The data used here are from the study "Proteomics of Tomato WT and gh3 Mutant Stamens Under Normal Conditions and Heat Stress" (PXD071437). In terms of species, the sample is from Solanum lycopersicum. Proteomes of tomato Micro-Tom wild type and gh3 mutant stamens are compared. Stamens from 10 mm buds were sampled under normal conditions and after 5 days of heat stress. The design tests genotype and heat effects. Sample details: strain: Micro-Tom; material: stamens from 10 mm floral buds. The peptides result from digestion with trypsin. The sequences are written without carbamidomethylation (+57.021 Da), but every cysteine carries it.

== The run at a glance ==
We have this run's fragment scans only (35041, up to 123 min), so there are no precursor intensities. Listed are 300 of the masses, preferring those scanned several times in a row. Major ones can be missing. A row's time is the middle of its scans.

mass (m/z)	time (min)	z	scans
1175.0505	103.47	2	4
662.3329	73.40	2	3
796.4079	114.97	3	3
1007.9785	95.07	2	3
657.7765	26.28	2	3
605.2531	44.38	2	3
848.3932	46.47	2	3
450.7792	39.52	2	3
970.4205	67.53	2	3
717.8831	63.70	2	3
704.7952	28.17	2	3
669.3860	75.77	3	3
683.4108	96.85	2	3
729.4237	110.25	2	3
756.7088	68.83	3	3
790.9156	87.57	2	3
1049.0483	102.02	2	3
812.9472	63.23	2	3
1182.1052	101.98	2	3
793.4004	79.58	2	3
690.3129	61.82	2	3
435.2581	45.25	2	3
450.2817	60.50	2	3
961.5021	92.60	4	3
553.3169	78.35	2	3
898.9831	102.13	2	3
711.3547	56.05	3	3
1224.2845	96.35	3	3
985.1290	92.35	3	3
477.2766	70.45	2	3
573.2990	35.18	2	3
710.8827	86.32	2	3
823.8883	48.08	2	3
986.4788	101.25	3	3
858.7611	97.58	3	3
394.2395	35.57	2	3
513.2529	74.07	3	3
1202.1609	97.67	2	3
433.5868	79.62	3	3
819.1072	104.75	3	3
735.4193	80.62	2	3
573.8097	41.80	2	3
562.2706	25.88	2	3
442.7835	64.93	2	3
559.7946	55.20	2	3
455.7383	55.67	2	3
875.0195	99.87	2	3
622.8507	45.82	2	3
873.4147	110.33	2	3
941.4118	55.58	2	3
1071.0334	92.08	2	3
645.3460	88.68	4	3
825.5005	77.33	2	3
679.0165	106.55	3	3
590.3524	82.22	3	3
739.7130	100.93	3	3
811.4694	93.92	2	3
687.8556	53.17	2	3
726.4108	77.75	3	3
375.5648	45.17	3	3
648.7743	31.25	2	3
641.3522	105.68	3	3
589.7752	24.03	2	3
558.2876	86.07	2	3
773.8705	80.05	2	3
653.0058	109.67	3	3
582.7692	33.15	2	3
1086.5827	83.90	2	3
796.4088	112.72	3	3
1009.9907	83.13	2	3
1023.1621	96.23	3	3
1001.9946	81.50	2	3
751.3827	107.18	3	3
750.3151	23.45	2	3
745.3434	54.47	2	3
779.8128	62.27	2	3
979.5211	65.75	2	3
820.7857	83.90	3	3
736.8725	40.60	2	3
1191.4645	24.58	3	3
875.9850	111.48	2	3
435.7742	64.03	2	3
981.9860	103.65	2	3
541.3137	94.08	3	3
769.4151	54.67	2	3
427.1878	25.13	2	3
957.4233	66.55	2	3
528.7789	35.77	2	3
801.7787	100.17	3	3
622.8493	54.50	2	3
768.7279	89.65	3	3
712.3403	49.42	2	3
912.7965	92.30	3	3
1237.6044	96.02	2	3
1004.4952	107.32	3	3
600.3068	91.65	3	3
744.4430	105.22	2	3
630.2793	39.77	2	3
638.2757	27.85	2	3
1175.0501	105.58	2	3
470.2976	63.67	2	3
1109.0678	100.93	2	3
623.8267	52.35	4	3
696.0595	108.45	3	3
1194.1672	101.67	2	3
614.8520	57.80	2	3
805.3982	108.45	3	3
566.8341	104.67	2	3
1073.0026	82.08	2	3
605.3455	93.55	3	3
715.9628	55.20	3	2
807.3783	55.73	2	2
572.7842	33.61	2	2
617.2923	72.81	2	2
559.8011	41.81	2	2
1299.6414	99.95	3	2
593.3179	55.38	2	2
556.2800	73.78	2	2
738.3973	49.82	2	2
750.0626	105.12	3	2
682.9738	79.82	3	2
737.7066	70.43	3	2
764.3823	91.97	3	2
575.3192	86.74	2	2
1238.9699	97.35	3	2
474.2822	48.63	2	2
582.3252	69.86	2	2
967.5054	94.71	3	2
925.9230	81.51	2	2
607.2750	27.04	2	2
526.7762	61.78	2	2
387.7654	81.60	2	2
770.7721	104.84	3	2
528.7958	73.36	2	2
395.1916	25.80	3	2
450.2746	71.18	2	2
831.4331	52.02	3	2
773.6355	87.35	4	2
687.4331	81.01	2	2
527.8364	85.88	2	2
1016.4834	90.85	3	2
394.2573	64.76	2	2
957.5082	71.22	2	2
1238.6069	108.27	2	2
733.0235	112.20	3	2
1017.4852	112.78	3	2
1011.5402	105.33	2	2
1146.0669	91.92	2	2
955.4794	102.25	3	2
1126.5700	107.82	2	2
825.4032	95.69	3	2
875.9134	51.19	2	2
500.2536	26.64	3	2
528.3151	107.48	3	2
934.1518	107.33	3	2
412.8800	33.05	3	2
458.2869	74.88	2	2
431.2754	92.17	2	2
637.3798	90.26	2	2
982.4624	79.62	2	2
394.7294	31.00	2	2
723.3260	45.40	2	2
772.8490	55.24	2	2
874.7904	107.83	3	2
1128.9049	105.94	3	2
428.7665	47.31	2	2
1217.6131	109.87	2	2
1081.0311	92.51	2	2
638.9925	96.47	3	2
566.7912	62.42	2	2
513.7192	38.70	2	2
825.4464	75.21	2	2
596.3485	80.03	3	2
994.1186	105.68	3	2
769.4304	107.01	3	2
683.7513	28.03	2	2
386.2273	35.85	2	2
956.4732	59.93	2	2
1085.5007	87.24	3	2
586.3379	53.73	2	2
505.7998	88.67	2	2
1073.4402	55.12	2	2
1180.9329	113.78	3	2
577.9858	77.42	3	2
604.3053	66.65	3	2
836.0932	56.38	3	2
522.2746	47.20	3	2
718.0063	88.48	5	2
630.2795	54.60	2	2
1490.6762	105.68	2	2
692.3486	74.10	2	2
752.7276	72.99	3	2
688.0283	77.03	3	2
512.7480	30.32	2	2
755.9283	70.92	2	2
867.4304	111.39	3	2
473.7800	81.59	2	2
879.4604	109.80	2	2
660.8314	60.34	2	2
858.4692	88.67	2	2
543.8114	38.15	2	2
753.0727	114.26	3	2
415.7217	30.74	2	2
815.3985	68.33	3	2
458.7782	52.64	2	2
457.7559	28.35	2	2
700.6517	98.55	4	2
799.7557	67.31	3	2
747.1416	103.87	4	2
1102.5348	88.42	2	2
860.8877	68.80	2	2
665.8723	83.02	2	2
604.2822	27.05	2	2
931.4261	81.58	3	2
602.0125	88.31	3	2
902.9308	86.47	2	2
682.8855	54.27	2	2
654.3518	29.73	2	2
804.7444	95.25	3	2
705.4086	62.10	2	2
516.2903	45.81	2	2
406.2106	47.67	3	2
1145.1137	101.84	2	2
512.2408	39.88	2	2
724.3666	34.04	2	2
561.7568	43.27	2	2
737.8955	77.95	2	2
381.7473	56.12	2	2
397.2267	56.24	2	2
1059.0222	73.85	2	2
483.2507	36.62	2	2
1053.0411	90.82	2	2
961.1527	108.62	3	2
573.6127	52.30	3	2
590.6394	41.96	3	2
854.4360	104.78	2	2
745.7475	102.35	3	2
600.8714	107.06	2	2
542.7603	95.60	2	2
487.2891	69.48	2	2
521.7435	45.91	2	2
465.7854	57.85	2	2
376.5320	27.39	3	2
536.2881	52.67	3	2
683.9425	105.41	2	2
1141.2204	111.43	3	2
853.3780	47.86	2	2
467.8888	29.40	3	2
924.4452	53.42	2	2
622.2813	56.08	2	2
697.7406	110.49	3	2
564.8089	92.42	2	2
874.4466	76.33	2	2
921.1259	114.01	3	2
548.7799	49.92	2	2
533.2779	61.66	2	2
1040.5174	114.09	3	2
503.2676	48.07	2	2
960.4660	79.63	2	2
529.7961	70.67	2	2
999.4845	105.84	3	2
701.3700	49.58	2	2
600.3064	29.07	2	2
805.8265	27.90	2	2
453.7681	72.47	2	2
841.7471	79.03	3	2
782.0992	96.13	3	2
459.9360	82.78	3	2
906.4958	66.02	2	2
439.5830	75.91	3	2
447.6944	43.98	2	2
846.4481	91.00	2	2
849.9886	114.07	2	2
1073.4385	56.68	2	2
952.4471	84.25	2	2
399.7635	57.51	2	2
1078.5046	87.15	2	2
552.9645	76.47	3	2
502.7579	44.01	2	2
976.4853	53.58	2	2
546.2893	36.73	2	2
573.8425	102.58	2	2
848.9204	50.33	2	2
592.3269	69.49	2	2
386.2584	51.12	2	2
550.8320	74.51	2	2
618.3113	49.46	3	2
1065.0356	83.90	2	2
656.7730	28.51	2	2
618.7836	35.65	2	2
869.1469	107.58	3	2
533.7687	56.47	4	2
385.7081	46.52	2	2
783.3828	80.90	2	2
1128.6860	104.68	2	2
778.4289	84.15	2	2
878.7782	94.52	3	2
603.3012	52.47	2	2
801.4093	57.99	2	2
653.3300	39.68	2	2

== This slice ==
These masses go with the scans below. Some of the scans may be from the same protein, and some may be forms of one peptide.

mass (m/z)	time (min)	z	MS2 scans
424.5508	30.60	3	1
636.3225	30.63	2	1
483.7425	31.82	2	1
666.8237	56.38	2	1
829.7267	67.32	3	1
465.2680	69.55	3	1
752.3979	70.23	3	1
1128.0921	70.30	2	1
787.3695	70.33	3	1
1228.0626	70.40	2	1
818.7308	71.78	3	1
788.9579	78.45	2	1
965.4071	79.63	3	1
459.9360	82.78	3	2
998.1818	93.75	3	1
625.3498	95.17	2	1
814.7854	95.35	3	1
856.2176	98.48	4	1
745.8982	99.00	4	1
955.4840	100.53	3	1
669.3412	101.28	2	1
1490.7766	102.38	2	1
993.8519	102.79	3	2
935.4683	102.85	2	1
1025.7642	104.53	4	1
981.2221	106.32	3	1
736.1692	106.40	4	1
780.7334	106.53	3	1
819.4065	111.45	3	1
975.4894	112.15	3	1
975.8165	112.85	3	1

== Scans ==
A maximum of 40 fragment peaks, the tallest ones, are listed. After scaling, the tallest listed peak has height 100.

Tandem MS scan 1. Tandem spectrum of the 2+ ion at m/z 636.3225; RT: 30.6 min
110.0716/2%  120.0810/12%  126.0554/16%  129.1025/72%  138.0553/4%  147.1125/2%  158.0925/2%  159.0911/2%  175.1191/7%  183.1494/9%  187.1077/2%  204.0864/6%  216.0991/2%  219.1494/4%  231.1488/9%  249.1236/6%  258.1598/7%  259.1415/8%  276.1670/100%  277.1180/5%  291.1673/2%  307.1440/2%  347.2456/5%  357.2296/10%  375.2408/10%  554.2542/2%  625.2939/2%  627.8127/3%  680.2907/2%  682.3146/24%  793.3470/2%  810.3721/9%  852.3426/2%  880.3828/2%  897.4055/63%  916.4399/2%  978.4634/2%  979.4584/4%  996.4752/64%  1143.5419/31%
Best hit: KFVSQGAYDTR
Posterior probability: 99%
Source protein: Vacuolar proton pump subunit B (LOC101244132, A0A3Q7IIS5)
Matched peaks: immonium F (120.0810) | y1-17 (158.0925) | y1 (175.1191) | int VS (187.1077) | int SQ (216.0991) | b2-18 (258.1598) | b2-17 (259.1415) | b2 (276.1670) | a3 (347.2456) | b3-18 (357.2296) | b3 (375.2408) | y4 (554.2542) | y5 (625.2939) | precursor-17^2 (627.8127) | y6 (682.3146) | y7-17 (793.3470) | y7 (810.3721) | y8-17 (880.3828) | y8 (897.4055) | b9-18 (978.4634) | b9-17 (979.4584) | b9 (996.4752) | y10 (1143.5419)

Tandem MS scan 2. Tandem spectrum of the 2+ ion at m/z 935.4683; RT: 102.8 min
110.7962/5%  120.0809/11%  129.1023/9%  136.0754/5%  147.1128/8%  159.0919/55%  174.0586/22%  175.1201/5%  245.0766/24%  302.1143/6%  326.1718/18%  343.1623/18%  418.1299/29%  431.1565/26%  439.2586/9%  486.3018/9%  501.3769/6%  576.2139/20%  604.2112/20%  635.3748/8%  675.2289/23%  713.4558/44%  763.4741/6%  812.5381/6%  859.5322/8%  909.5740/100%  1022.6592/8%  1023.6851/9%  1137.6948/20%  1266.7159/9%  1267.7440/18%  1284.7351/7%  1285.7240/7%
Best hit: (ac)-MEDWEDIPVPDLLKK
Posterior probability: 99%
Source protein: Eukaryotic translation initiation factor 3 subunit J (LOC101255357, A0A3Q7F4A6)
Matched peaks: y1-18 (129.1023) | y1 (147.1128) | immonium W (159.0919) | b1 (174.0586) | int ED (245.0766) | int DW (302.1143) | int DIP (326.1718) | b3 (418.1299) | int EDW (431.1565) | int PDLL (439.2586) | y4 (501.3769) | a4 (576.2139) | b4 (604.2112) | int PVPDLL (635.3748) | y6 (713.4558) | y7 (812.5381) | y8 (909.5740) | y9 (1022.6592) | y10 (1137.6948) | y11 (1266.7159)

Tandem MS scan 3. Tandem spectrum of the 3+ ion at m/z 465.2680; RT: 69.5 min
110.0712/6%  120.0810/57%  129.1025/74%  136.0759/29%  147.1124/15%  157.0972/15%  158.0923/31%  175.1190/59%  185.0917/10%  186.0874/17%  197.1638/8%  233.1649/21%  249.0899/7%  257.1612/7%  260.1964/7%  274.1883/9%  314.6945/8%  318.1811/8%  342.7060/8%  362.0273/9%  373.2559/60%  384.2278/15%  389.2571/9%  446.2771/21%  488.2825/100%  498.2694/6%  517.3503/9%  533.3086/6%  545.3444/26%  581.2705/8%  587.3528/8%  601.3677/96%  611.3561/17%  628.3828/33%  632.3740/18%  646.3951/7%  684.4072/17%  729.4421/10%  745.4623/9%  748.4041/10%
Best hit: KLFGVTM(ox)LDVVR
Posterior probability: 99%
Source protein: Malate dehydrogenase (mMDH1, A0A3Q7HGQ2)
Matched peaks: immonium F (120.0810) | int GV-28 (129.1025) | int GV (157.0972) | y1-17 (158.0923) | y1 (175.1190) | int TM(ox) (249.0899) | y2-17 (257.1612) | y2 (274.1883) | b6-18^2 (314.6945) | int LFG (318.1811) | y3 (373.2559) | b3 (389.2571) | b4 (446.2771) | y4 (488.2825) | a5 (517.3503) | b5 (545.3444) | y5 (601.3677) | b6-18 (628.3828) | b6 (646.3951) | y6-64 (684.4072) | y6 (748.4041)

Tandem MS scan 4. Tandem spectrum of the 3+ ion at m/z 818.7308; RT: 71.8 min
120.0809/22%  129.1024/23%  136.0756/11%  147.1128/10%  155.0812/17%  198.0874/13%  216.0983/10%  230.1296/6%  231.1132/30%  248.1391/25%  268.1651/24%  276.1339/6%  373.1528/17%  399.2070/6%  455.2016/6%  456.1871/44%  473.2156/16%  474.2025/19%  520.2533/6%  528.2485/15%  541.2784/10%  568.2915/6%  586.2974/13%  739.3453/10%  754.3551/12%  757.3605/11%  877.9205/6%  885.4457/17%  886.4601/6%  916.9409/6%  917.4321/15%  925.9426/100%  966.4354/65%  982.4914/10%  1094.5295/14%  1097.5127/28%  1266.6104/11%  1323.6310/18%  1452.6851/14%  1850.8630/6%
Best hit: QFNTIPGLMEGTAKPDYANCVK
Posterior probability: 99%
Source protein: a variant or close relative of H(+)-exporting diphosphatase (A0A3Q7FV11)
Matched peaks: immonium F (120.0809) | y1-18 (129.1024) | immonium Y (136.0756) | y1 (147.1128) | int PG (155.0812) | int NT-18 (198.0874) | int NT (216.0983) | a2 (248.1391) | int IPG (268.1651) | b2 (276.1339) | b3-17 (373.1528) | int PGLM (399.2070) | b4-18 (473.2156) | b4-17 (474.2025) | y4 (520.2533) | int PGLME (528.2485) | b5-18 (586.2974) | y6 (754.3551) | y17-18^2 (916.9409) | y17-17^2 (917.4321) | y17^2 (925.9426) | y8 (966.4354) | y18^2 (982.4914) | y9 (1094.5295) | y11 (1266.6104) | y12 (1323.6310) | y13 (1452.6851) | y17 (1850.8630)

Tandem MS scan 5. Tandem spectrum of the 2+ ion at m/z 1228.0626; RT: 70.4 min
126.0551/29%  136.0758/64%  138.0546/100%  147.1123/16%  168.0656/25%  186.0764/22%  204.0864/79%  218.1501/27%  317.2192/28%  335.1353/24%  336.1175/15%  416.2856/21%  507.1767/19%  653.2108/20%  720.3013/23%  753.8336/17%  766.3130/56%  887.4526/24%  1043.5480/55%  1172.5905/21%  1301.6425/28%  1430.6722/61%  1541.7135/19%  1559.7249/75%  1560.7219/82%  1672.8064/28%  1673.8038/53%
Best hit: NGYGDYLIEEEEGVNDQNVVAK
Posterior probability: 99%
Source protein: H(+)-exporting diphosphatase (A0A3Q7FV11)
Matched peaks: immonium Y (136.0758) | y1 (147.1123) | y2 (218.1501) | y3 (317.2192) | b3 (335.1353) | int YGD (336.1175) | y4 (416.2856) | b5 (507.1767) | b6-17 (653.2108) | b7-17 (766.3130) | y8 (887.4526) | y10 (1043.5480) | y11 (1172.5905) | y12 (1301.6425) | y13 (1430.6722) | y14-18 (1541.7135) | y14 (1559.7249) | y14 13C (1560.7219) | y15 (1672.8064) | y15 13C (1673.8038)

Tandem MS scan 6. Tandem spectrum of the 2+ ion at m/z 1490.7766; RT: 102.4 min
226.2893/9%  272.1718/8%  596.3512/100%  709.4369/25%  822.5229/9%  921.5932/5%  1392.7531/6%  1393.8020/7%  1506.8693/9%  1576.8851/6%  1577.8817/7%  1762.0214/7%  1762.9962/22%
Best hit: SEVAGFAGEEQLGQALEGADVVIIPAGVPR picked at isotope +1
Posterior probability: 55%
Source protein: Malate dehydrogenase (mMDH1, A0A3Q7HGQ2), if the peptide is right
Matched peaks: y2 (272.1718) | y6 (596.3512) | y7 (709.4369) | y8 (822.5229) | y9 (921.5932) | y16 (1576.8851) | y16 13C (1577.8817)

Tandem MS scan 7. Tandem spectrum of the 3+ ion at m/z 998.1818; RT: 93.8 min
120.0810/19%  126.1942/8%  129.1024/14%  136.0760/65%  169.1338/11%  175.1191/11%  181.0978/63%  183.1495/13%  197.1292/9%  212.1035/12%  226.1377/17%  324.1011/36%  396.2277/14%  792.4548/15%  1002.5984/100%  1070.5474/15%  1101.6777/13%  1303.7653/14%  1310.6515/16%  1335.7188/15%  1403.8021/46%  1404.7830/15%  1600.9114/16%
Best hit: YCPNALVNM(ox)ISNPVNSTVPIAAEVFKK
Posterior probability: 60%
Source protein: Malate dehydrogenase (mMDH1, A0A3Q7HGQ2), if the peptide is right
Matched peaks: immonium F (120.0810) | y1-18 (129.1024) | immonium Y (136.0760) | int PV-28 (169.1338) | int PV (197.1292) | int PN (212.1035) | b2 (324.1011) | y7 (792.4548) | y9 (1002.5984) | y10 (1101.6777) | y13 (1403.8021)

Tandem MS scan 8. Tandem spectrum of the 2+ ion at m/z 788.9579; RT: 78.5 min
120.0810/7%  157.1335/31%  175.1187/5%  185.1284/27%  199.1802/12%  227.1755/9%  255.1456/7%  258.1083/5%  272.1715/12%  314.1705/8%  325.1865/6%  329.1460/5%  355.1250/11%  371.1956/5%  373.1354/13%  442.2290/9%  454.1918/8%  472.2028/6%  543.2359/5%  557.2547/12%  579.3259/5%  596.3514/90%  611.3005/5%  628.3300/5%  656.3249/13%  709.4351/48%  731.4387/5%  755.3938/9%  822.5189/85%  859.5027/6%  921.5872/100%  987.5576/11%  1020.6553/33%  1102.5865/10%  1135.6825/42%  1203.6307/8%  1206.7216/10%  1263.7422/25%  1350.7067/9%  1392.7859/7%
Best hit: ALEGADVVIIPAGVPR
Posterior probability: 99%
Source protein: Malate dehydrogenase (mMDH1, A0A3Q7HGQ2)
Matched peaks: a2 (157.1335) | y1 (175.1187) | b2 (185.1284) | int II-28 (199.1802) | int II (227.1755) | y2-17 (255.1456) | int EGA (258.1083) | y2 (272.1715) | b3 (314.1705) | int PAGV (325.1865) | b4 (371.1956) | int EGAD (373.1354) | b5 (442.2290) | b6 (557.2547) | y6-17 (579.3259) | y6 (596.3514) | a7 (628.3300) | b7 (656.3249) | y7 (709.4351) | b8 (755.3938) | y8 (822.5189) | y9 (921.5872) | y10 (1020.6553) | y11 (1135.6825) | y12 (1206.7216) | y13 (1263.7422) | y14 (1392.7859)

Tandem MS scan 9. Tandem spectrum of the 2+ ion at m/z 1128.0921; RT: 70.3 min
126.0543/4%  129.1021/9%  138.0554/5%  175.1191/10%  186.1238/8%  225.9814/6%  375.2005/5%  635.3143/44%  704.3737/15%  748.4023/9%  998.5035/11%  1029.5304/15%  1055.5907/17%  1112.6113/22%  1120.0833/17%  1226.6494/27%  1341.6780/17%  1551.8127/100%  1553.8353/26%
Best hit: IFNGSGKPIDNGPPILPEAYR
Posterior probability: 90%
Source protein: Vacuolar proton pump subunit B (LOC101244132, A0A3Q7IIS5)
Matched peaks: y1 (175.1191) | int GK (186.1238) | b3 (375.2005) | y5 (635.3143) | b7 (704.3737) | y6 (748.4023) | b10 (1029.5304) | y9 (1055.5907) | y10 (1112.6113) | y11 (1226.6494) | y12 (1341.6780) | y14 (1551.8127)

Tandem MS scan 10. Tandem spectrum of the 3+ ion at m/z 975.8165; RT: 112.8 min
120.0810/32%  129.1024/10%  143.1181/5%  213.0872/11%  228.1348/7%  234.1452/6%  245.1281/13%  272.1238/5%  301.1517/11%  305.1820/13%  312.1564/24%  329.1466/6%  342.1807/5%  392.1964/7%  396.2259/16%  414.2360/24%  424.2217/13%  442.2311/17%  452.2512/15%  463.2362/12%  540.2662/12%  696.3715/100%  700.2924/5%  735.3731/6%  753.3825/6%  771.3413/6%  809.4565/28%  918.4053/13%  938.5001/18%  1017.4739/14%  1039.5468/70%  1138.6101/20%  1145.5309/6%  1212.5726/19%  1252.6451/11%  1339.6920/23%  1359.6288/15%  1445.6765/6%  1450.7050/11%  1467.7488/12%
Best hit: GLN(deam)GVPDVVECAFVQSNVTELPFFASK
Posterior probability: 80%
Source protein: Malate dehydrogenase (mMDH1, A0A3Q7HGQ2), if the peptide is right
Matched peaks: immonium F (120.0810) | y1-18 (129.1024) | a2 (143.1181) | int PD (213.0872) | int VQ (228.1348) | y2 (234.1452) | int PF (245.1281) | int N(deam)GV (272.1238) | int SNV (301.1517) | y3 (305.1820) | int VPD (312.1564) | int PFF (392.1964) | y7-18^2 (396.2259) | a5 (414.2360) | b5-18 (424.2217) | b5 (442.2311) | y4 (452.2512) | int PFFA (463.2362) | int PDVVE (540.2662) | y6 (696.3715) | b8-18 (735.3731) | b8 (753.3825) | y7 (809.4565) | y8 (938.5001) | y9 (1039.5468) | y10 (1138.6101) | y12 (1339.6920) | b13 (1359.6288) | y13 (1467.7488)

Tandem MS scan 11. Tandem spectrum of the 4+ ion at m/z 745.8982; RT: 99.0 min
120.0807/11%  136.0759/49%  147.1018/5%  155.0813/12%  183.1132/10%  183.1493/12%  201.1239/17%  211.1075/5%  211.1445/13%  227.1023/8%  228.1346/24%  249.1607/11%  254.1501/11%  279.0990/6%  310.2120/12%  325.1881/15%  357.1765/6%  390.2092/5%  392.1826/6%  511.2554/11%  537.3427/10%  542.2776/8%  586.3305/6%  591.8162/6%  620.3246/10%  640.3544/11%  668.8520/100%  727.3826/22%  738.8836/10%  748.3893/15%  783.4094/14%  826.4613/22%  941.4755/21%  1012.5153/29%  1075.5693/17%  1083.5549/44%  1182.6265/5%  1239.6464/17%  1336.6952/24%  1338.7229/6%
Best hit: LNPLVSSLSLYDIAGTPGVAADVSHINTR
Posterior probability: 99%
Source protein: Malate dehydrogenase (mMDH1, A0A3Q7HGQ2)
Matched peaks: immonium Y (136.0759) | int PG (155.0813) | int SL-18 (183.1132) | int PL-28 (183.1493) | int SL (201.1239) | b2-17 (211.1075) | int PL (211.1445) | b2 (228.1346) | int PGV (254.1501) | int YD (279.0990) | int PLV (310.2120) | b3 (325.1881) | int DIAG (357.1765) | y3 (390.2092) | int LYD (392.1826) | int PGVAAD (511.2554) | b5 (537.3427) | y10^2 (542.2776) | y11^2 (591.8162) | y12^2 (620.3246) | y5 (640.3544) | y13^2 (668.8520) | y6 (727.3826) | y15-18^2 (738.8836) | y16^2 (783.4094) | y7 (826.4613) | y8 (941.4755) | y9 (1012.5153) | y10 (1083.5549) | y11 (1182.6265) | y12 (1239.6464) | y13 (1336.6952)

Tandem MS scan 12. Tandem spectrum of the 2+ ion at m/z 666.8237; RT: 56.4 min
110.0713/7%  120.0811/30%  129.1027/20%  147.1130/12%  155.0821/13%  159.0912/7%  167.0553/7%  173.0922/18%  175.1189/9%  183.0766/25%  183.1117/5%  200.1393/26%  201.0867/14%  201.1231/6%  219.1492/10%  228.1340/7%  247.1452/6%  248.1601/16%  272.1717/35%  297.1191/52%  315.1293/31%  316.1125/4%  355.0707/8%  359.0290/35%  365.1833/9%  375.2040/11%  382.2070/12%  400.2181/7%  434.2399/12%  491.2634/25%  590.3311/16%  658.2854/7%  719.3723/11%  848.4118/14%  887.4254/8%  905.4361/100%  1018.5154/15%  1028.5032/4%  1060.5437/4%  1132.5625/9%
Best hit: EANIGEEVGWTK
Posterior probability: 99%
Source protein: TMEM205-like domain-containing protein (LOC101245986, A0A3Q7EH26)
Matched peaks: y1-18 (129.1027) | y1 (147.1130) | immonium W (159.0912) | a2 (173.0922) | b2-18 (183.0766) | int NI-28 (200.1393) | b2 (201.0867) | int NI (228.1340) | y2 (248.1601) | b3-18 (297.1191) | b3 (315.1293) | int GEE (316.1125) | y3 (434.2399) | y4 (491.2634) | y5 (590.3311) | y6 (719.3723) | y7 (848.4118) | y8-18 (887.4254) | y8 (905.4361) | y9 (1018.5154) | y10 (1132.5625)

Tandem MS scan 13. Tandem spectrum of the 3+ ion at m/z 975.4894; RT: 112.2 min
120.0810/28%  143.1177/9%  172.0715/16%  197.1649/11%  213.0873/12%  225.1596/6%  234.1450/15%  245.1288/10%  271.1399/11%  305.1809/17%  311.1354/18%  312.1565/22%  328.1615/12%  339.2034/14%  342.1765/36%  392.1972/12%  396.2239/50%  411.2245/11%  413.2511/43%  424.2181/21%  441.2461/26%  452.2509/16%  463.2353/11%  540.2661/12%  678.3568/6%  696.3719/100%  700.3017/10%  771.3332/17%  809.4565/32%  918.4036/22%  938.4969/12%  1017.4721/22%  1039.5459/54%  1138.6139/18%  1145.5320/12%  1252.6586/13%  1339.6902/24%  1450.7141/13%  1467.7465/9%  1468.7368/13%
Best hit: GLNGVPDVVECAFVQSNVTELPFFASK
Posterior probability: 99%
Source protein: Malate dehydrogenase (mMDH1, A0A3Q7HGQ2)
Matched peaks: immonium F (120.0810) | a2 (143.1177) | int NG (172.0715) | int PD (213.0873) | y2 (234.1450) | int PF (245.1288) | int NGV (271.1399) | y3 (305.1809) | int VPD (312.1565) | b4 (342.1765) | int PFF (392.1972) | y7-18^2 (396.2239) | int VPDV (411.2245) | a5 (413.2511) | b5-17 (424.2181) | b5 (441.2461) | y4 (452.2509) | int PFFA (463.2353) | int PDVVE (540.2661) | y6-18 (678.3568) | y6 (696.3719) | int PDVVEC (700.3017) | y7 (809.4565) | y8 (938.4969) | y9 (1039.5459) | y10 (1138.6139) | y11 (1252.6586) | y12 (1339.6902) | y13-17 (1450.7141) | y13 (1467.7465)

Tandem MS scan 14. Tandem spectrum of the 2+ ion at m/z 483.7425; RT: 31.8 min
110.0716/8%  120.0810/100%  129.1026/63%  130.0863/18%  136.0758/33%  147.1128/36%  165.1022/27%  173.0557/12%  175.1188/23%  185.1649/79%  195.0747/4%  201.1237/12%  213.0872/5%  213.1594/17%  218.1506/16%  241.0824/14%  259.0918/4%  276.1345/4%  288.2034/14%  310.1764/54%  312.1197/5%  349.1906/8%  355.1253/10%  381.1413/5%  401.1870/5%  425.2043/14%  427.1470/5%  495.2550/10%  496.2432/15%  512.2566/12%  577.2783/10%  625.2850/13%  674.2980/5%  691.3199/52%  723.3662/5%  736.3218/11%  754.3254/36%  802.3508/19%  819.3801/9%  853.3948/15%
Best hit: LVEEADYK
Posterior probability: 99%
Source protein: Eukaryotic translation initiation factor 3 subunit J (LOC101255357, A0A3Q7F4A6)
Matched peaks: y1-18 (129.1026) | y1-17 (130.0863) | immonium Y (136.0758) | y1 (147.1128) | a2 (185.1649) | b2 (213.1594) | int EE-18 (241.0824) | int EE (259.0918) | y2 (310.1764) | y3 (425.2043) | y4 (496.2432) | y5 (625.2850) | y6-18 (736.3218) | y6 (754.3254) | y7 (853.3948)

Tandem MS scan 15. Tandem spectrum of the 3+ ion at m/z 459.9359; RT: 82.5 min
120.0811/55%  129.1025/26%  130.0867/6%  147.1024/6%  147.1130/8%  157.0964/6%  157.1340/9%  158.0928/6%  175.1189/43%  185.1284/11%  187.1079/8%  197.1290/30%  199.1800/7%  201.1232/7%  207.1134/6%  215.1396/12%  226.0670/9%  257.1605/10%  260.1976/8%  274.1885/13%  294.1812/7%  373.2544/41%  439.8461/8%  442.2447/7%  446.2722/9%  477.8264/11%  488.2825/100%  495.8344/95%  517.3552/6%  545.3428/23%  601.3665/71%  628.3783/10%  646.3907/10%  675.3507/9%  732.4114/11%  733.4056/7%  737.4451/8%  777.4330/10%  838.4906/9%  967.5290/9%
Against scan 3, the neutral mass is about 16.00 Da lighter. The peaks in common include that scan's b4, b5, b6, y1, y2, y3, y4 and y5. Moved by the same mass: scan 3's y6 to 732.4114.
Best hit: KLFGVTMLDVVR
Posterior probability: 99%
Source protein: Malate dehydrogenase (mMDH1, A0A3Q7HGQ2)
Matched peaks: immonium F (120.0811) | int GV-28 (129.1025) | int GV (157.0964) | y1-17 (158.0928) | y1 (175.1189) | int VT (201.1232) | y2-17 (257.1605) | y2 (274.1885) | y3 (373.2544) | b4 (446.2722) | y4 (488.2825) | b5 (545.3428) | y5 (601.3665) | b6-18 (628.3783) | b6 (646.3907) | y6 (732.4114) | b7 (777.4330)

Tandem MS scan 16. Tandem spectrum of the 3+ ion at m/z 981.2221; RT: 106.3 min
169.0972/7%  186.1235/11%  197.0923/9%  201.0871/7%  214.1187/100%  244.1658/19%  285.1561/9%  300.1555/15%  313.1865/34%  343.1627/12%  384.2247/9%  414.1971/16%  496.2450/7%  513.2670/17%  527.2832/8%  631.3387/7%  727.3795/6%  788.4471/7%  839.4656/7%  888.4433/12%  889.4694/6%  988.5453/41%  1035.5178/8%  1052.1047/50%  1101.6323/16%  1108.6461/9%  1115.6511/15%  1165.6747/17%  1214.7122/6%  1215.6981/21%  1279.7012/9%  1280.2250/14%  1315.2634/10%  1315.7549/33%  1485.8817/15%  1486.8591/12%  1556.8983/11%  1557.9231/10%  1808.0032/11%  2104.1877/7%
Best hit: VNVAEVNLPVVGGHAGITILPLFSQATPK
Posterior probability: 99%
Source protein: a variant or close relative of Malate dehydrogenase (mMDH1, A0A3Q7HGQ2)
Matched peaks: a2 (186.1235) | b2-17 (197.0923) | int AE (201.0871) | b2 (214.1187) | y2 (244.1658) | int NVA (285.1561) | int VAE (300.1555) | b3 (313.1865) | int EVN (343.1627) | b4 (384.2247) | int NVAE (414.1971) | b5-17 (496.2450) | b5 (513.2670) | y5-17 (527.2832) | y6 (631.3387) | b8 (839.4656) | y9 (988.5453) | y21^2 (1052.1047) | y10 (1101.6323) | y22^2 (1108.6461) | y23^2 (1165.6747) | y11 (1214.7122) | y12 (1315.7549) | y14 (1485.8817) | y15 (1556.8983) | y18 (1808.0032)

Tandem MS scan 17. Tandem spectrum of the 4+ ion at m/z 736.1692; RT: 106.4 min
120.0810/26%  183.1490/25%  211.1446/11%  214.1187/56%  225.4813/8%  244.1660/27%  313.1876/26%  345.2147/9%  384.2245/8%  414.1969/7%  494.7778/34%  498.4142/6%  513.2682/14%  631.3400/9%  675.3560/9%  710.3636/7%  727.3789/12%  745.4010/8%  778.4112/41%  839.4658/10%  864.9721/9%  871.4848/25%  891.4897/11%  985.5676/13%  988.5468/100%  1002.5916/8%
The same neutral mass as scan 16, at another charge and at about the same time. Recurring here: that scan's b2, b3, b4, b5, b8, y2, y6 and y9.
Best hit: VNVAEVNLPVVGGHAGITILPLFSQATPK
Posterior probability: 90%
Source protein: a variant or close relative of Malate dehydrogenase (mMDH1, A0A3Q7HGQ2)
Matched peaks: immonium F (120.0810) | int LP-28 (183.1490) | int LP (211.1446) | b2 (214.1187) | y2 (244.1660) | b3 (313.1876) | y3 (345.2147) | b4 (384.2245) | int NVAE (414.1969) | y9^2 (494.7778) | b5 (513.2682) | y6 (631.3400) | y7 (778.4112) | b8 (839.4658) | y8 (891.4897) | y9 (988.5468)

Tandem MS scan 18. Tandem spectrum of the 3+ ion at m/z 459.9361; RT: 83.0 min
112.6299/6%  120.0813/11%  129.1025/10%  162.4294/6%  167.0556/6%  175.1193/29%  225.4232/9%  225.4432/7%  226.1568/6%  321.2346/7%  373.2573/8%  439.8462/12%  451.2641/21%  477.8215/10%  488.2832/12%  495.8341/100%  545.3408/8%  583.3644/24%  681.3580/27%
The same precursor as scan 15 and at about the same time. Recurring here: scan 15's b5, y1, y3 and y4.
Best hit: KLFGVTMLDVVR
Posterior probability: 90%
Source protein: Malate dehydrogenase (mMDH1, A0A3Q7HGQ2)
Matched peaks: immonium F (120.0813) | y1 (175.1193) | y3 (373.2573) | y4 (488.2832) | b5 (545.3408) | y5-18 (583.3644)

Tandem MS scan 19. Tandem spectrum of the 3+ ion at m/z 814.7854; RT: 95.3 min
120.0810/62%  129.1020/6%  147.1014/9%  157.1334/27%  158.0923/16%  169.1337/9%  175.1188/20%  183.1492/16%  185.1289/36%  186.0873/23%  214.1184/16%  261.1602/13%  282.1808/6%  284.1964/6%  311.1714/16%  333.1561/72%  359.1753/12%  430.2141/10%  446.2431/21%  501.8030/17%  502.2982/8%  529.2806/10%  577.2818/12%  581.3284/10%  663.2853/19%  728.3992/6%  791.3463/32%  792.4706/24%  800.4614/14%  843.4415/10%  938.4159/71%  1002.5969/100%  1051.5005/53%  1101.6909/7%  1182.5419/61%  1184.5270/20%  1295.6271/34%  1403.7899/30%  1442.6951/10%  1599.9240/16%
Best hit: ALVNMISNPVNSTVPIAAEVFKK
Posterior probability: 90%
Source protein: Malate dehydrogenase (mMDH1, A0A3Q7HGQ2)
Matched peaks: immonium F (120.0810) | y1-18 (129.1020) | a2 (157.1334) | b2 (185.1289) | int PIA (282.1808) | b3 (284.1964) | int NPV (311.1714) | int NMI (359.1753) | y9^2 (501.8030) | b5 (529.2806) | int PIAAEV (581.3284) | y7 (792.4706) | y15^2 (800.4614) | b8 (843.4415) | y9 (1002.5969) | y13 (1403.7899) | y15 (1599.9240)

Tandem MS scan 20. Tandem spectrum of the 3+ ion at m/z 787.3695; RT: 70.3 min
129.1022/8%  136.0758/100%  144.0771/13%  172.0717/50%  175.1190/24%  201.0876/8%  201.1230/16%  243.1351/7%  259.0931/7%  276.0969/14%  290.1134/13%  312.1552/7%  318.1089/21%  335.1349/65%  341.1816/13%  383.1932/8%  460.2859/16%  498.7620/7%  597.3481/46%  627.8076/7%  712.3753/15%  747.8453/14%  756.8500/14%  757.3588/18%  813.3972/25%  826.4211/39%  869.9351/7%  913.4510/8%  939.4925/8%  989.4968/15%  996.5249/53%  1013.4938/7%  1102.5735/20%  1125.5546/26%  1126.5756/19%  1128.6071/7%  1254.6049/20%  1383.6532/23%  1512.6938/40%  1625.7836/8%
Best hit: NGYAESLIEEEEGINDHSVVR
Posterior probability: 99%
Source protein: a variant or close relative of H(+)-exporting diphosphatase (A0A3Q7FV11)
Matched peaks: immonium Y (136.0758) | a2 (144.0771) | b2 (172.0717) | y1 (175.1190) | int AE (201.0876) | int SL (201.1230) | int IE (243.1351) | int EE (259.0931) | b3-17 (318.1089) | b3 (335.1349) | y4 (460.2859) | y9^2 (498.7620) | y5 (597.3481) | y11^2 (627.8076) | y6 (712.3753) | y13-18^2 (747.8453) | y13^2 (756.8500) | y14^2 (813.3972) | y7 (826.4211) | y15^2 (869.9351) | y16^2 (913.4510) | y8 (939.4925) | y9 (996.5249) | y18^2 (1013.4938) | y10 (1125.5546) | y11 (1254.6049) | y12 (1383.6532) | y13 (1512.6938) | y14 (1625.7836)

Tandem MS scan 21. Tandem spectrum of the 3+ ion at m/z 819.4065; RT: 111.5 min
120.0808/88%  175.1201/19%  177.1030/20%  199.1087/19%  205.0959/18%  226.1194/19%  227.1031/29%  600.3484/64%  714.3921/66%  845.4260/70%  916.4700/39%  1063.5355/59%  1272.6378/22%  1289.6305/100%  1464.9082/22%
Best hit: GFISADEFLSVPEFAMNPLSQR picked at isotope +1
Posterior probability: 90%
Source protein: H(+)-exporting diphosphatase (A0A3Q7FV11)
Matched peaks: immonium F (120.0808) | y1 (175.1201) | a2 (177.1030) | int PE-28 (199.1087) | b2 (205.0959) | int PE (227.1031) | y5 (600.3484) | y6 (714.3921) | y7 (845.4260) | y8 (916.4700) | y9 (1063.5355) | y11 (1289.6305)

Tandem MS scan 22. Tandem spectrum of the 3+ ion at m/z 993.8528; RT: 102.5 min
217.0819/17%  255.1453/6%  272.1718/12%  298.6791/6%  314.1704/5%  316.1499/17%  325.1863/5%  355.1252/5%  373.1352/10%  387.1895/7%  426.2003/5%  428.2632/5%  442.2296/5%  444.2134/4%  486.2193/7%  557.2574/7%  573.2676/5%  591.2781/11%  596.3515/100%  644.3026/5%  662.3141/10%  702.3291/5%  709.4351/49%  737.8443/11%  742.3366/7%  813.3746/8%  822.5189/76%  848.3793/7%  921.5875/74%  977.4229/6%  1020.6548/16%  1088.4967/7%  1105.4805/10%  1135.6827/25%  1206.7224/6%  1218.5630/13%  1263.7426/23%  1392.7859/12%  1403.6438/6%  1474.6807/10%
Compared with scan 8, the neutral mass is about 1402.64 Da heavier. Recurring here: that scan's y7, y8, y9, y10, y11, y12, y13 and y14.
Best hit: SEVAGFAGEEQLGQALEGADVVIIPAGVPR
Posterior probability: 99%
Source protein: Malate dehydrogenase (mMDH1, A0A3Q7HGQ2)
Matched peaks: b2 (217.0819) | y2-17 (255.1453) | y2 (272.1718) | y6^2 (298.6791) | int ALE (314.1704) | b3 (316.1499) | int PAGV (325.1863) | int EGAD (373.1352) | b4 (387.1895) | b5-18 (426.2003) | y4 (428.2632) | int QALE (442.2296) | b5 (444.2134) | b6-18 (573.2676) | b6 (591.2781) | y6 (596.3515) | b7-18 (644.3026) | b7 (662.3141) | y7 (709.4351) | y8 (822.5189) | b9 (848.3793) | y9 (921.5875) | b10 (977.4229) | y10 (1020.6548) | b11 (1105.4805) | y11 (1135.6827) | y12 (1206.7224) | b12 (1218.5630) | y13 (1263.7426) | y14 (1392.7859) | b14 (1403.6438) | b15 (1474.6807)

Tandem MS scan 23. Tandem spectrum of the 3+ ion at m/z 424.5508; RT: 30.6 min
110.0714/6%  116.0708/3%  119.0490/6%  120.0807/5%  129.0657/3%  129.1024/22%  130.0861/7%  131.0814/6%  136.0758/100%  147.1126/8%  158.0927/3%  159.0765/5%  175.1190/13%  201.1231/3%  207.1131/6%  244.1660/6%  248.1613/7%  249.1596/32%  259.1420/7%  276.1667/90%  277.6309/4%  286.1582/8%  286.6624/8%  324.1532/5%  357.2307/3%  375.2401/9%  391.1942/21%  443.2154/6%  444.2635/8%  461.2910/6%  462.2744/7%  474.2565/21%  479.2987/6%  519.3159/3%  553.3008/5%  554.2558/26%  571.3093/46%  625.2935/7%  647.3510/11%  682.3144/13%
The same neutral mass as scan 1, in a different charge state and at about the same time. Recurring here: scan 1's b2, b3, y1, y4, y5 and y6.
Best hit: KFVSQGAYDTR
Posterior probability: 99%
Source protein: Vacuolar proton pump subunit B (LOC101244132, A0A3Q7IIS5)
Matched peaks: immonium F (120.0807) | int GA (129.0657) | immonium Y (136.0758) | y1-17 (158.0927) | y1 (175.1190) | b2-17 (259.1420) | b2 (276.1667) | y4^2 (277.6309) | b5-18^2 (286.6624) | b3-18 (357.2307) | b3 (375.2401) | y3 (391.1942) | b4-18 (444.2635) | b4 (462.2744) | y4 (554.2558) | y5 (625.2935) | b6 (647.3510) | y6 (682.3144)

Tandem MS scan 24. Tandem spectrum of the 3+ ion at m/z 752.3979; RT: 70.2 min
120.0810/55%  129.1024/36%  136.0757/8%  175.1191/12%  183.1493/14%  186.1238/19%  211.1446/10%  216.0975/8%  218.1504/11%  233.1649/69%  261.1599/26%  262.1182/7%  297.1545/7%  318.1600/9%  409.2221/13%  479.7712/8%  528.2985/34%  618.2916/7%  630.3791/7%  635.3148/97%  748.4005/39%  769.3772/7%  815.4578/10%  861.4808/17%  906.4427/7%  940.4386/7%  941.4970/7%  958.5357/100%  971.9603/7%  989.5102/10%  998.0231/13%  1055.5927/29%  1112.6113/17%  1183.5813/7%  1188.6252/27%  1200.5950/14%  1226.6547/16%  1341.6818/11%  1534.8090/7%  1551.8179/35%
Same neutral mass as scan 9, at another charge and at about the same time. The peaks in common include that scan's y1, y5, y6, y9, y10, y11, y12 and y14.
Best hit: IFNGSGKPIDNGPPILPEAYR
Posterior probability: 99%
Source protein: Vacuolar proton pump subunit B (LOC101244132, A0A3Q7IIS5)
Matched peaks: immonium F (120.0810) | immonium Y (136.0757) | y1 (175.1191) | int PI-28 (183.1493) | int GK (186.1238) | int PI (211.1446) | a2 (233.1649) | b2 (261.1599) | int FN (262.1182) | y5^2 (318.1600) | y3 (409.2221) | y8^2 (479.7712) | y9^2 (528.2985) | y5-17 (618.2916) | y5 (635.3148) | y6 (748.4005) | y7 (861.4808) | y8 (958.5357) | y19-17^2 (989.5102) | y19^2 (998.0231) | y9 (1055.5927) | y10 (1112.6113) | b12-17 (1183.5813) | b12 (1200.5950) | y11 (1226.6547) | y12 (1341.6818) | y14 (1551.8179)

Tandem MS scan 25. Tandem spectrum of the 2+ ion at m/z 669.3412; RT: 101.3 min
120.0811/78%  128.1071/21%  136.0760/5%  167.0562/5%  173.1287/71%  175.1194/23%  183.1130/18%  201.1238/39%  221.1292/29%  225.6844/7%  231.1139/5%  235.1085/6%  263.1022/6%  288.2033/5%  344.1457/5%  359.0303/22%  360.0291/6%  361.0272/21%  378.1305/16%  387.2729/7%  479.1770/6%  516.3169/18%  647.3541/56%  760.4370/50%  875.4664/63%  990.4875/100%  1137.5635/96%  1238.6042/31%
Best hit: VTFDDIMEVLR
Posterior probability: 99%
Source protein: H(+)-exporting diphosphatase (A0A3Q7FV11)
Matched peaks: immonium F (120.0811) | a2 (173.1287) | y1 (175.1194) | b2-18 (183.1130) | b2 (201.1238) | int FD-28 (235.1085) | int FD (263.1022) | y2 (288.2033) | int DDI (344.1457) | int FDD (378.1305) | y3 (387.2729) | int TFDD (479.1770) | y4 (516.3169) | y5 (647.3541) | y6 (760.4370) | y7 (875.4664) | y8 (990.4875) | y9 (1137.5635) | y10 (1238.6042)

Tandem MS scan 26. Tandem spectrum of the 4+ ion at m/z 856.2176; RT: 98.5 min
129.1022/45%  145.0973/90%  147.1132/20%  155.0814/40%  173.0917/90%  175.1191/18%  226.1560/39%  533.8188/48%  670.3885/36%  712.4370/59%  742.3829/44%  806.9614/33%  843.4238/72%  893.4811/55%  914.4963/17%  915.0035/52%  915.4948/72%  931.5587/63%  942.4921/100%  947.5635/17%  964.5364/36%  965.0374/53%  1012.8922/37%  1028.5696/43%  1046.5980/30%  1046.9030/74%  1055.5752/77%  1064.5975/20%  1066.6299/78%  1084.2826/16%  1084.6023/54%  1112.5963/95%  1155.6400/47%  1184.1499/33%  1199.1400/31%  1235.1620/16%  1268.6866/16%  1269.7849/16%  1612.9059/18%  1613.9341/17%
Best hit: unidentified

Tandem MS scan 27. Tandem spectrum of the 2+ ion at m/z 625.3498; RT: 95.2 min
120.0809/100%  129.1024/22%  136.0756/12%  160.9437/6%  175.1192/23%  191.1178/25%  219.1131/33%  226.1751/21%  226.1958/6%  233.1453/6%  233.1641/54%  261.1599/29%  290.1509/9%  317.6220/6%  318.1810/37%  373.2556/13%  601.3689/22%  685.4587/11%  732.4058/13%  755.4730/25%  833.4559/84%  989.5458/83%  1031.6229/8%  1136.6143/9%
Compared with scan 15, this peptide measures about 128.10 Da lighter. Shared peaks include that scan's y1, y3, y5 and y6.
Best hit: LFGVTMLDVVR
Posterior probability: 99%
Source protein: Malate dehydrogenase (mMDH1, A0A3Q7HGQ2)
Matched peaks: immonium F (120.0809) | y1 (175.1192) | a2 (233.1641) | b2 (261.1599) | b3 (318.1810) | y3 (373.2556) | y5 (601.3689) | y6 (732.4058) | y7 (833.4559) | y9 (989.5458) | y10 (1136.6143)

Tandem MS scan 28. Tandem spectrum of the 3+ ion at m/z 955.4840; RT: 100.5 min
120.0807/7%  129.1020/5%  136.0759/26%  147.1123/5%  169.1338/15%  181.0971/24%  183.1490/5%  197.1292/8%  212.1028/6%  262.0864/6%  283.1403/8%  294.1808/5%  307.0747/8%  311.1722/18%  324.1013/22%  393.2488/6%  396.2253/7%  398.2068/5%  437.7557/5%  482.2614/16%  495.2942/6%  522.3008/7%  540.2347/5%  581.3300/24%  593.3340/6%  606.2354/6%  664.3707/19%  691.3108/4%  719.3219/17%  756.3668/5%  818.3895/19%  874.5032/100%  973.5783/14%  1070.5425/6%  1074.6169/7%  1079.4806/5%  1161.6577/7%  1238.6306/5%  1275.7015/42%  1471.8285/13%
Best hit: YCPNALVNM(ox)ISNPVNSTVPIAAEVFK
Posterior probability: 99%
Source protein: Malate dehydrogenase (mMDH1, A0A3Q7HGQ2)
Matched peaks: immonium F (120.0807) | y1-18 (129.1020) | immonium Y (136.0759) | y1 (147.1123) | y3^2 (197.1292) | int PN (212.1028) | int NM(ox) (262.0864) | int PNA (283.1403) | y2 (294.1808) | int NPV (311.1722) | b2 (324.1013) | y3 (393.2488) | int PNAL (396.2253) | int SNPV (398.2068) | y8^2 (437.7557) | int PIAAE (482.2614) | int PNALV (495.2942) | y4 (522.3008) | y11^2 (581.3300) | y5 (593.3340) | b5 (606.2354) | y6 (664.3707) | b6 (719.3219) | b7 (818.3895) | y8 (874.5032) | y9 (973.5783) | y10 (1074.6169) | b9 (1079.4806) | y11 (1161.6577) | y12 (1275.7015) | y14 (1471.8285)

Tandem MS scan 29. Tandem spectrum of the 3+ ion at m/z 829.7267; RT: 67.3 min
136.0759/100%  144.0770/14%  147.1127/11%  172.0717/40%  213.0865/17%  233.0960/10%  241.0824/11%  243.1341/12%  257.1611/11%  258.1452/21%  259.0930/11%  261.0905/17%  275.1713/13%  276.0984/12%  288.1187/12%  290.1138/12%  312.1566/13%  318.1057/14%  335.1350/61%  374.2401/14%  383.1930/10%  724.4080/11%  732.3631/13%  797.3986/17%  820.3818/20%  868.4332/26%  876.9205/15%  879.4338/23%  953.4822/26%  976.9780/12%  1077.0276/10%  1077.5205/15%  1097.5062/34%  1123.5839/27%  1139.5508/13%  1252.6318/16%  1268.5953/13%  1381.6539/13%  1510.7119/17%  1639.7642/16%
Best hit: NGYAESLIEEEEGINDHNVVQK
Posterior probability: 99%
Source protein: a variant or close relative of H(+)-exporting diphosphatase (A0A3Q7FV11)
Matched peaks: immonium Y (136.0759) | a2 (144.0770) | y1 (147.1127) | b2 (172.0717) | int EE-18 (241.0824) | int IE (243.1341) | y2-18 (257.1611) | y2-17 (258.1452) | int EE (259.0930) | y2 (275.1713) | int AES (288.1187) | b3-17 (318.1057) | b3 (335.1350) | y3 (374.2401) | y6 (724.4080) | y14^2 (820.3818) | y15^2 (876.9205) | y8 (953.4822) | y17^2 (976.9780) | y19^2 (1077.0276) | y19^2 13C (1077.5205) | y10 (1123.5839) | y11 (1252.6318) | y12 (1381.6539) | y13 (1510.7119) | y14 (1639.7642)

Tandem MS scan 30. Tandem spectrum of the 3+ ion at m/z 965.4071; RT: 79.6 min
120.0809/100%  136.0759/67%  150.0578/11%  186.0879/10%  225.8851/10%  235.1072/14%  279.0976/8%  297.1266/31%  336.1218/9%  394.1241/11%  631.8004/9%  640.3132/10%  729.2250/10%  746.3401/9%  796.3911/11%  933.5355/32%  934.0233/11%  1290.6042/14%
Best hit: QLHVDKADDDAVVNAYDGYDDYDFM
Posterior probability: 60%
Source protein: Eukaryotic translation initiation factor 3 subunit J (LOC101255357, A0A3Q7F4A6), if the peptide is right
Matched peaks: immonium F (120.0809) | immonium Y (136.0759) | y1 (150.0578) | int NA (186.0879) | int AY (235.1072) | int YD (279.0976) | y2 (297.1266) | int YDG (336.1218) | int YDD (394.1241) | b15^2 (796.3911) | b12-17 (1290.6042)

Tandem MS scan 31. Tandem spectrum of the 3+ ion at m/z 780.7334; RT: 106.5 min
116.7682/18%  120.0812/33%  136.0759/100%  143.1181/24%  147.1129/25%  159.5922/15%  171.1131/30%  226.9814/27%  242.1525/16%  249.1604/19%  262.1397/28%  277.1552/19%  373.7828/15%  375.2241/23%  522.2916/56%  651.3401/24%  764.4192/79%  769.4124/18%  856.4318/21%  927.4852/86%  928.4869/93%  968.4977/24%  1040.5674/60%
Best hit: AVVGEEALSSEDLLYLEFLDK
Posterior probability: 99%
Source protein: Vacuolar proton pump subunit B (LOC101244132, A0A3Q7IIS5)
Matched peaks: immonium F (120.0812) | immonium Y (136.0759) | a2 (143.1181) | y1 (147.1129) | b2 (171.1131) | int LY-28 (249.1604) | y2 (262.1397) | int LY (277.1552) | y3 (375.2241) | y4 (522.2916) | y5 (651.3401) | y6 (764.4192) | b8 (769.4124) | y7 (927.4852) | y7 13C (928.4869) | y8 (1040.5674)

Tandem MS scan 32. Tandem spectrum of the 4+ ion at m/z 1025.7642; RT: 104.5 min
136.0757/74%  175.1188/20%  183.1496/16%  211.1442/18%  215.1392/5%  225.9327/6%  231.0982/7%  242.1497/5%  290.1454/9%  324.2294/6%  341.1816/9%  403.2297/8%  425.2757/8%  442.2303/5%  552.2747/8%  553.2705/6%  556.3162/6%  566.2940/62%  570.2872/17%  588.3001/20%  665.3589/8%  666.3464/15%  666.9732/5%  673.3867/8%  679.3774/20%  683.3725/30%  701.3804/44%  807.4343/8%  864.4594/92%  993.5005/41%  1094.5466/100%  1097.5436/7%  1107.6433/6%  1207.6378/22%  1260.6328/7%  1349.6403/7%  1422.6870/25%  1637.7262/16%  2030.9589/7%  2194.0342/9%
Best hit: TGSITQIPILTMPNDDITHPTPDLTGYITEGQIYIDR
Posterior probability: 90%
Source protein: Vacuolar proton pump subunit B (LOC101244132, A0A3Q7IIS5)
Matched peaks: immonium Y (136.0757) | y1 (175.1188) | int IP-28 (183.1496) | int IP (211.1442) | int IT (215.1392) | int TE (231.0982) | int QI (242.1497) | y2 (290.1454) | int IPI (324.2294) | b4-18 (341.1816) | y3 (403.2297) | int PILT (425.2757) | b5-18 (442.2303) | int PILTM (556.3162) | y4 (566.2940) | b6-18 (570.2872) | b6 (588.3001) | a7 (673.3867) | y5 (679.3774) | b7-18 (683.3725) | b7 (701.3804) | y6 (807.4343) | y7 (864.4594) | y8 (993.5005) | y9 (1094.5466) | b11-18 (1107.6433) | y10 (1207.6378) | y25^2 (1422.6870)

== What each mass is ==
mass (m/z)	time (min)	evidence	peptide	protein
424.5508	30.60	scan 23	KFVSQGAYDTR	Vacuolar proton pump subunit B (A0A3Q7IIS5)
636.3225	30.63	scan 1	KFVSQGAYDTR	Vacuolar proton pump subunit B (A0A3Q7IIS5)
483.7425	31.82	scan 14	LVEEADYK	Eukaryotic translation initiation factor 3 subunit J (A0A3Q7F4A6)
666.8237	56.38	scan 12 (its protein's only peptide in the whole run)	EANIGEEVGWTK	TMEM205-like domain-containing protein (A0A3Q7EH26) (rests on one peptide)
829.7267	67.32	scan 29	NGYAESLIEEEEGINDHNVVQK	a variant or close relative of H(+)-exporting diphosphatase (A0A3Q7FV11)
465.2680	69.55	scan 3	KLFGVTM(ox)LDVVR	mMDH1
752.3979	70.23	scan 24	IFNGSGKPIDNGPPILPEAYR	Vacuolar proton pump subunit B (A0A3Q7IIS5)
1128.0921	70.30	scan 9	IFNGSGKPIDNGPPILPEAYR	Vacuolar proton pump subunit B (A0A3Q7IIS5)
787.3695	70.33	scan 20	NGYAESLIEEEEGINDHSVVR	a variant or close relative of H(+)-exporting diphosphatase (A0A3Q7FV11)
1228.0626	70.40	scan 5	NGYGDYLIEEEEGVNDQNVVAK	H(+)-exporting diphosphatase (A0A3Q7FV11)
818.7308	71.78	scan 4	QFNTIPGLMEGTAKPDYANCVK	a variant or close relative of H(+)-exporting diphosphatase (A0A3Q7FV11)
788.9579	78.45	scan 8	ALEGADVVIIPAGVPR	mMDH1
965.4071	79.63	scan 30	QLHVDKADDDAVVNAYDGYDDYDFM (uncertain)	Eukaryotic translation initiation factor 3 subunit J (A0A3Q7F4A6), if the peptide is right
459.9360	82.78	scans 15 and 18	KLFGVTMLDVVR	mMDH1
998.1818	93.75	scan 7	YCPNALVNM(ox)ISNPVNSTVPIAAEVFKK (uncertain)	mMDH1, if the peptide is right
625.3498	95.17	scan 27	LFGVTMLDVVR	mMDH1
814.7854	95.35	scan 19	ALVNMISNPVNSTVPIAAEVFKK	mMDH1
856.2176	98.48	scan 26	unassigned	-
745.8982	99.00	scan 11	LNPLVSSLSLYDIAGTPGVAADVSHINTR	mMDH1
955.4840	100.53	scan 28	YCPNALVNM(ox)ISNPVNSTVPIAAEVFK	mMDH1
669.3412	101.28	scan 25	VTFDDIMEVLR	H(+)-exporting diphosphatase (A0A3Q7FV11)
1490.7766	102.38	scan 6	SEVAGFAGEEQLGQALEGADVVIIPAGVPR picked at isotope +1 (uncertain)	mMDH1, if the peptide is right
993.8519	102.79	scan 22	SEVAGFAGEEQLGQALEGADVVIIPAGVPR	mMDH1
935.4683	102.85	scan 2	(ac)-MEDWEDIPVPDLLKK	Eukaryotic translation initiation factor 3 subunit J (A0A3Q7F4A6)
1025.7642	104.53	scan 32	TGSITQIPILTMPNDDITHPTPDLTGYITEGQIYIDR	Vacuolar proton pump subunit B (A0A3Q7IIS5)
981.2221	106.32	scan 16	VNVAEVNLPVVGGHAGITILPLFSQATPK	a variant or close relative of mMDH1
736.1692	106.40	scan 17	VNVAEVNLPVVGGHAGITILPLFSQATPK	a variant or close relative of mMDH1
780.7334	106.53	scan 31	AVVGEEALSSEDLLYLEFLDK	Vacuolar proton pump subunit B (A0A3Q7IIS5)
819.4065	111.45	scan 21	GFISADEFLSVPEFAMNPLSQR picked at isotope +1	H(+)-exporting diphosphatase (A0A3Q7FV11)
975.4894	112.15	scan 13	GLNGVPDVVECAFVQSNVTELPFFASK	mMDH1
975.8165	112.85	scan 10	GLN(deam)GVPDVVECAFVQSNVTELPFFASK (uncertain)	mMDH1, if the peptide is right

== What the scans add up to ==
- Scans 1, 9, 23, 24, 31 and 32: 4 peptides of Vacuolar proton pump subunit B (LOC101244132, A0A3Q7IIS5). These scans cover residues 106-126, 324-360, 416-436 and 440-450 of its 489 residues.
- Scans 2 and 14: 2 peptides of Eukaryotic translation initiation factor 3 subunit J (LOC101255357, A0A3Q7F4A6). These scans cover residues 1-15 and 90-97 of its 222 residues. Scan 30 may belong here too.
- Scans 3, 8, 11, 13, 15, 16, 17, 18, 19, 22, 27 and 28: 9 peptides of Malate dehydrogenase (mMDH1, A0A3Q7HGQ2) or of its close relatives. Scans 6, 7 and 10 may belong here too.
- Scans 4, 5, 20, 21, 25 and 29: 6 peptides of H(+)-exporting diphosphatase (A0A3Q7FV11) or of its close relatives.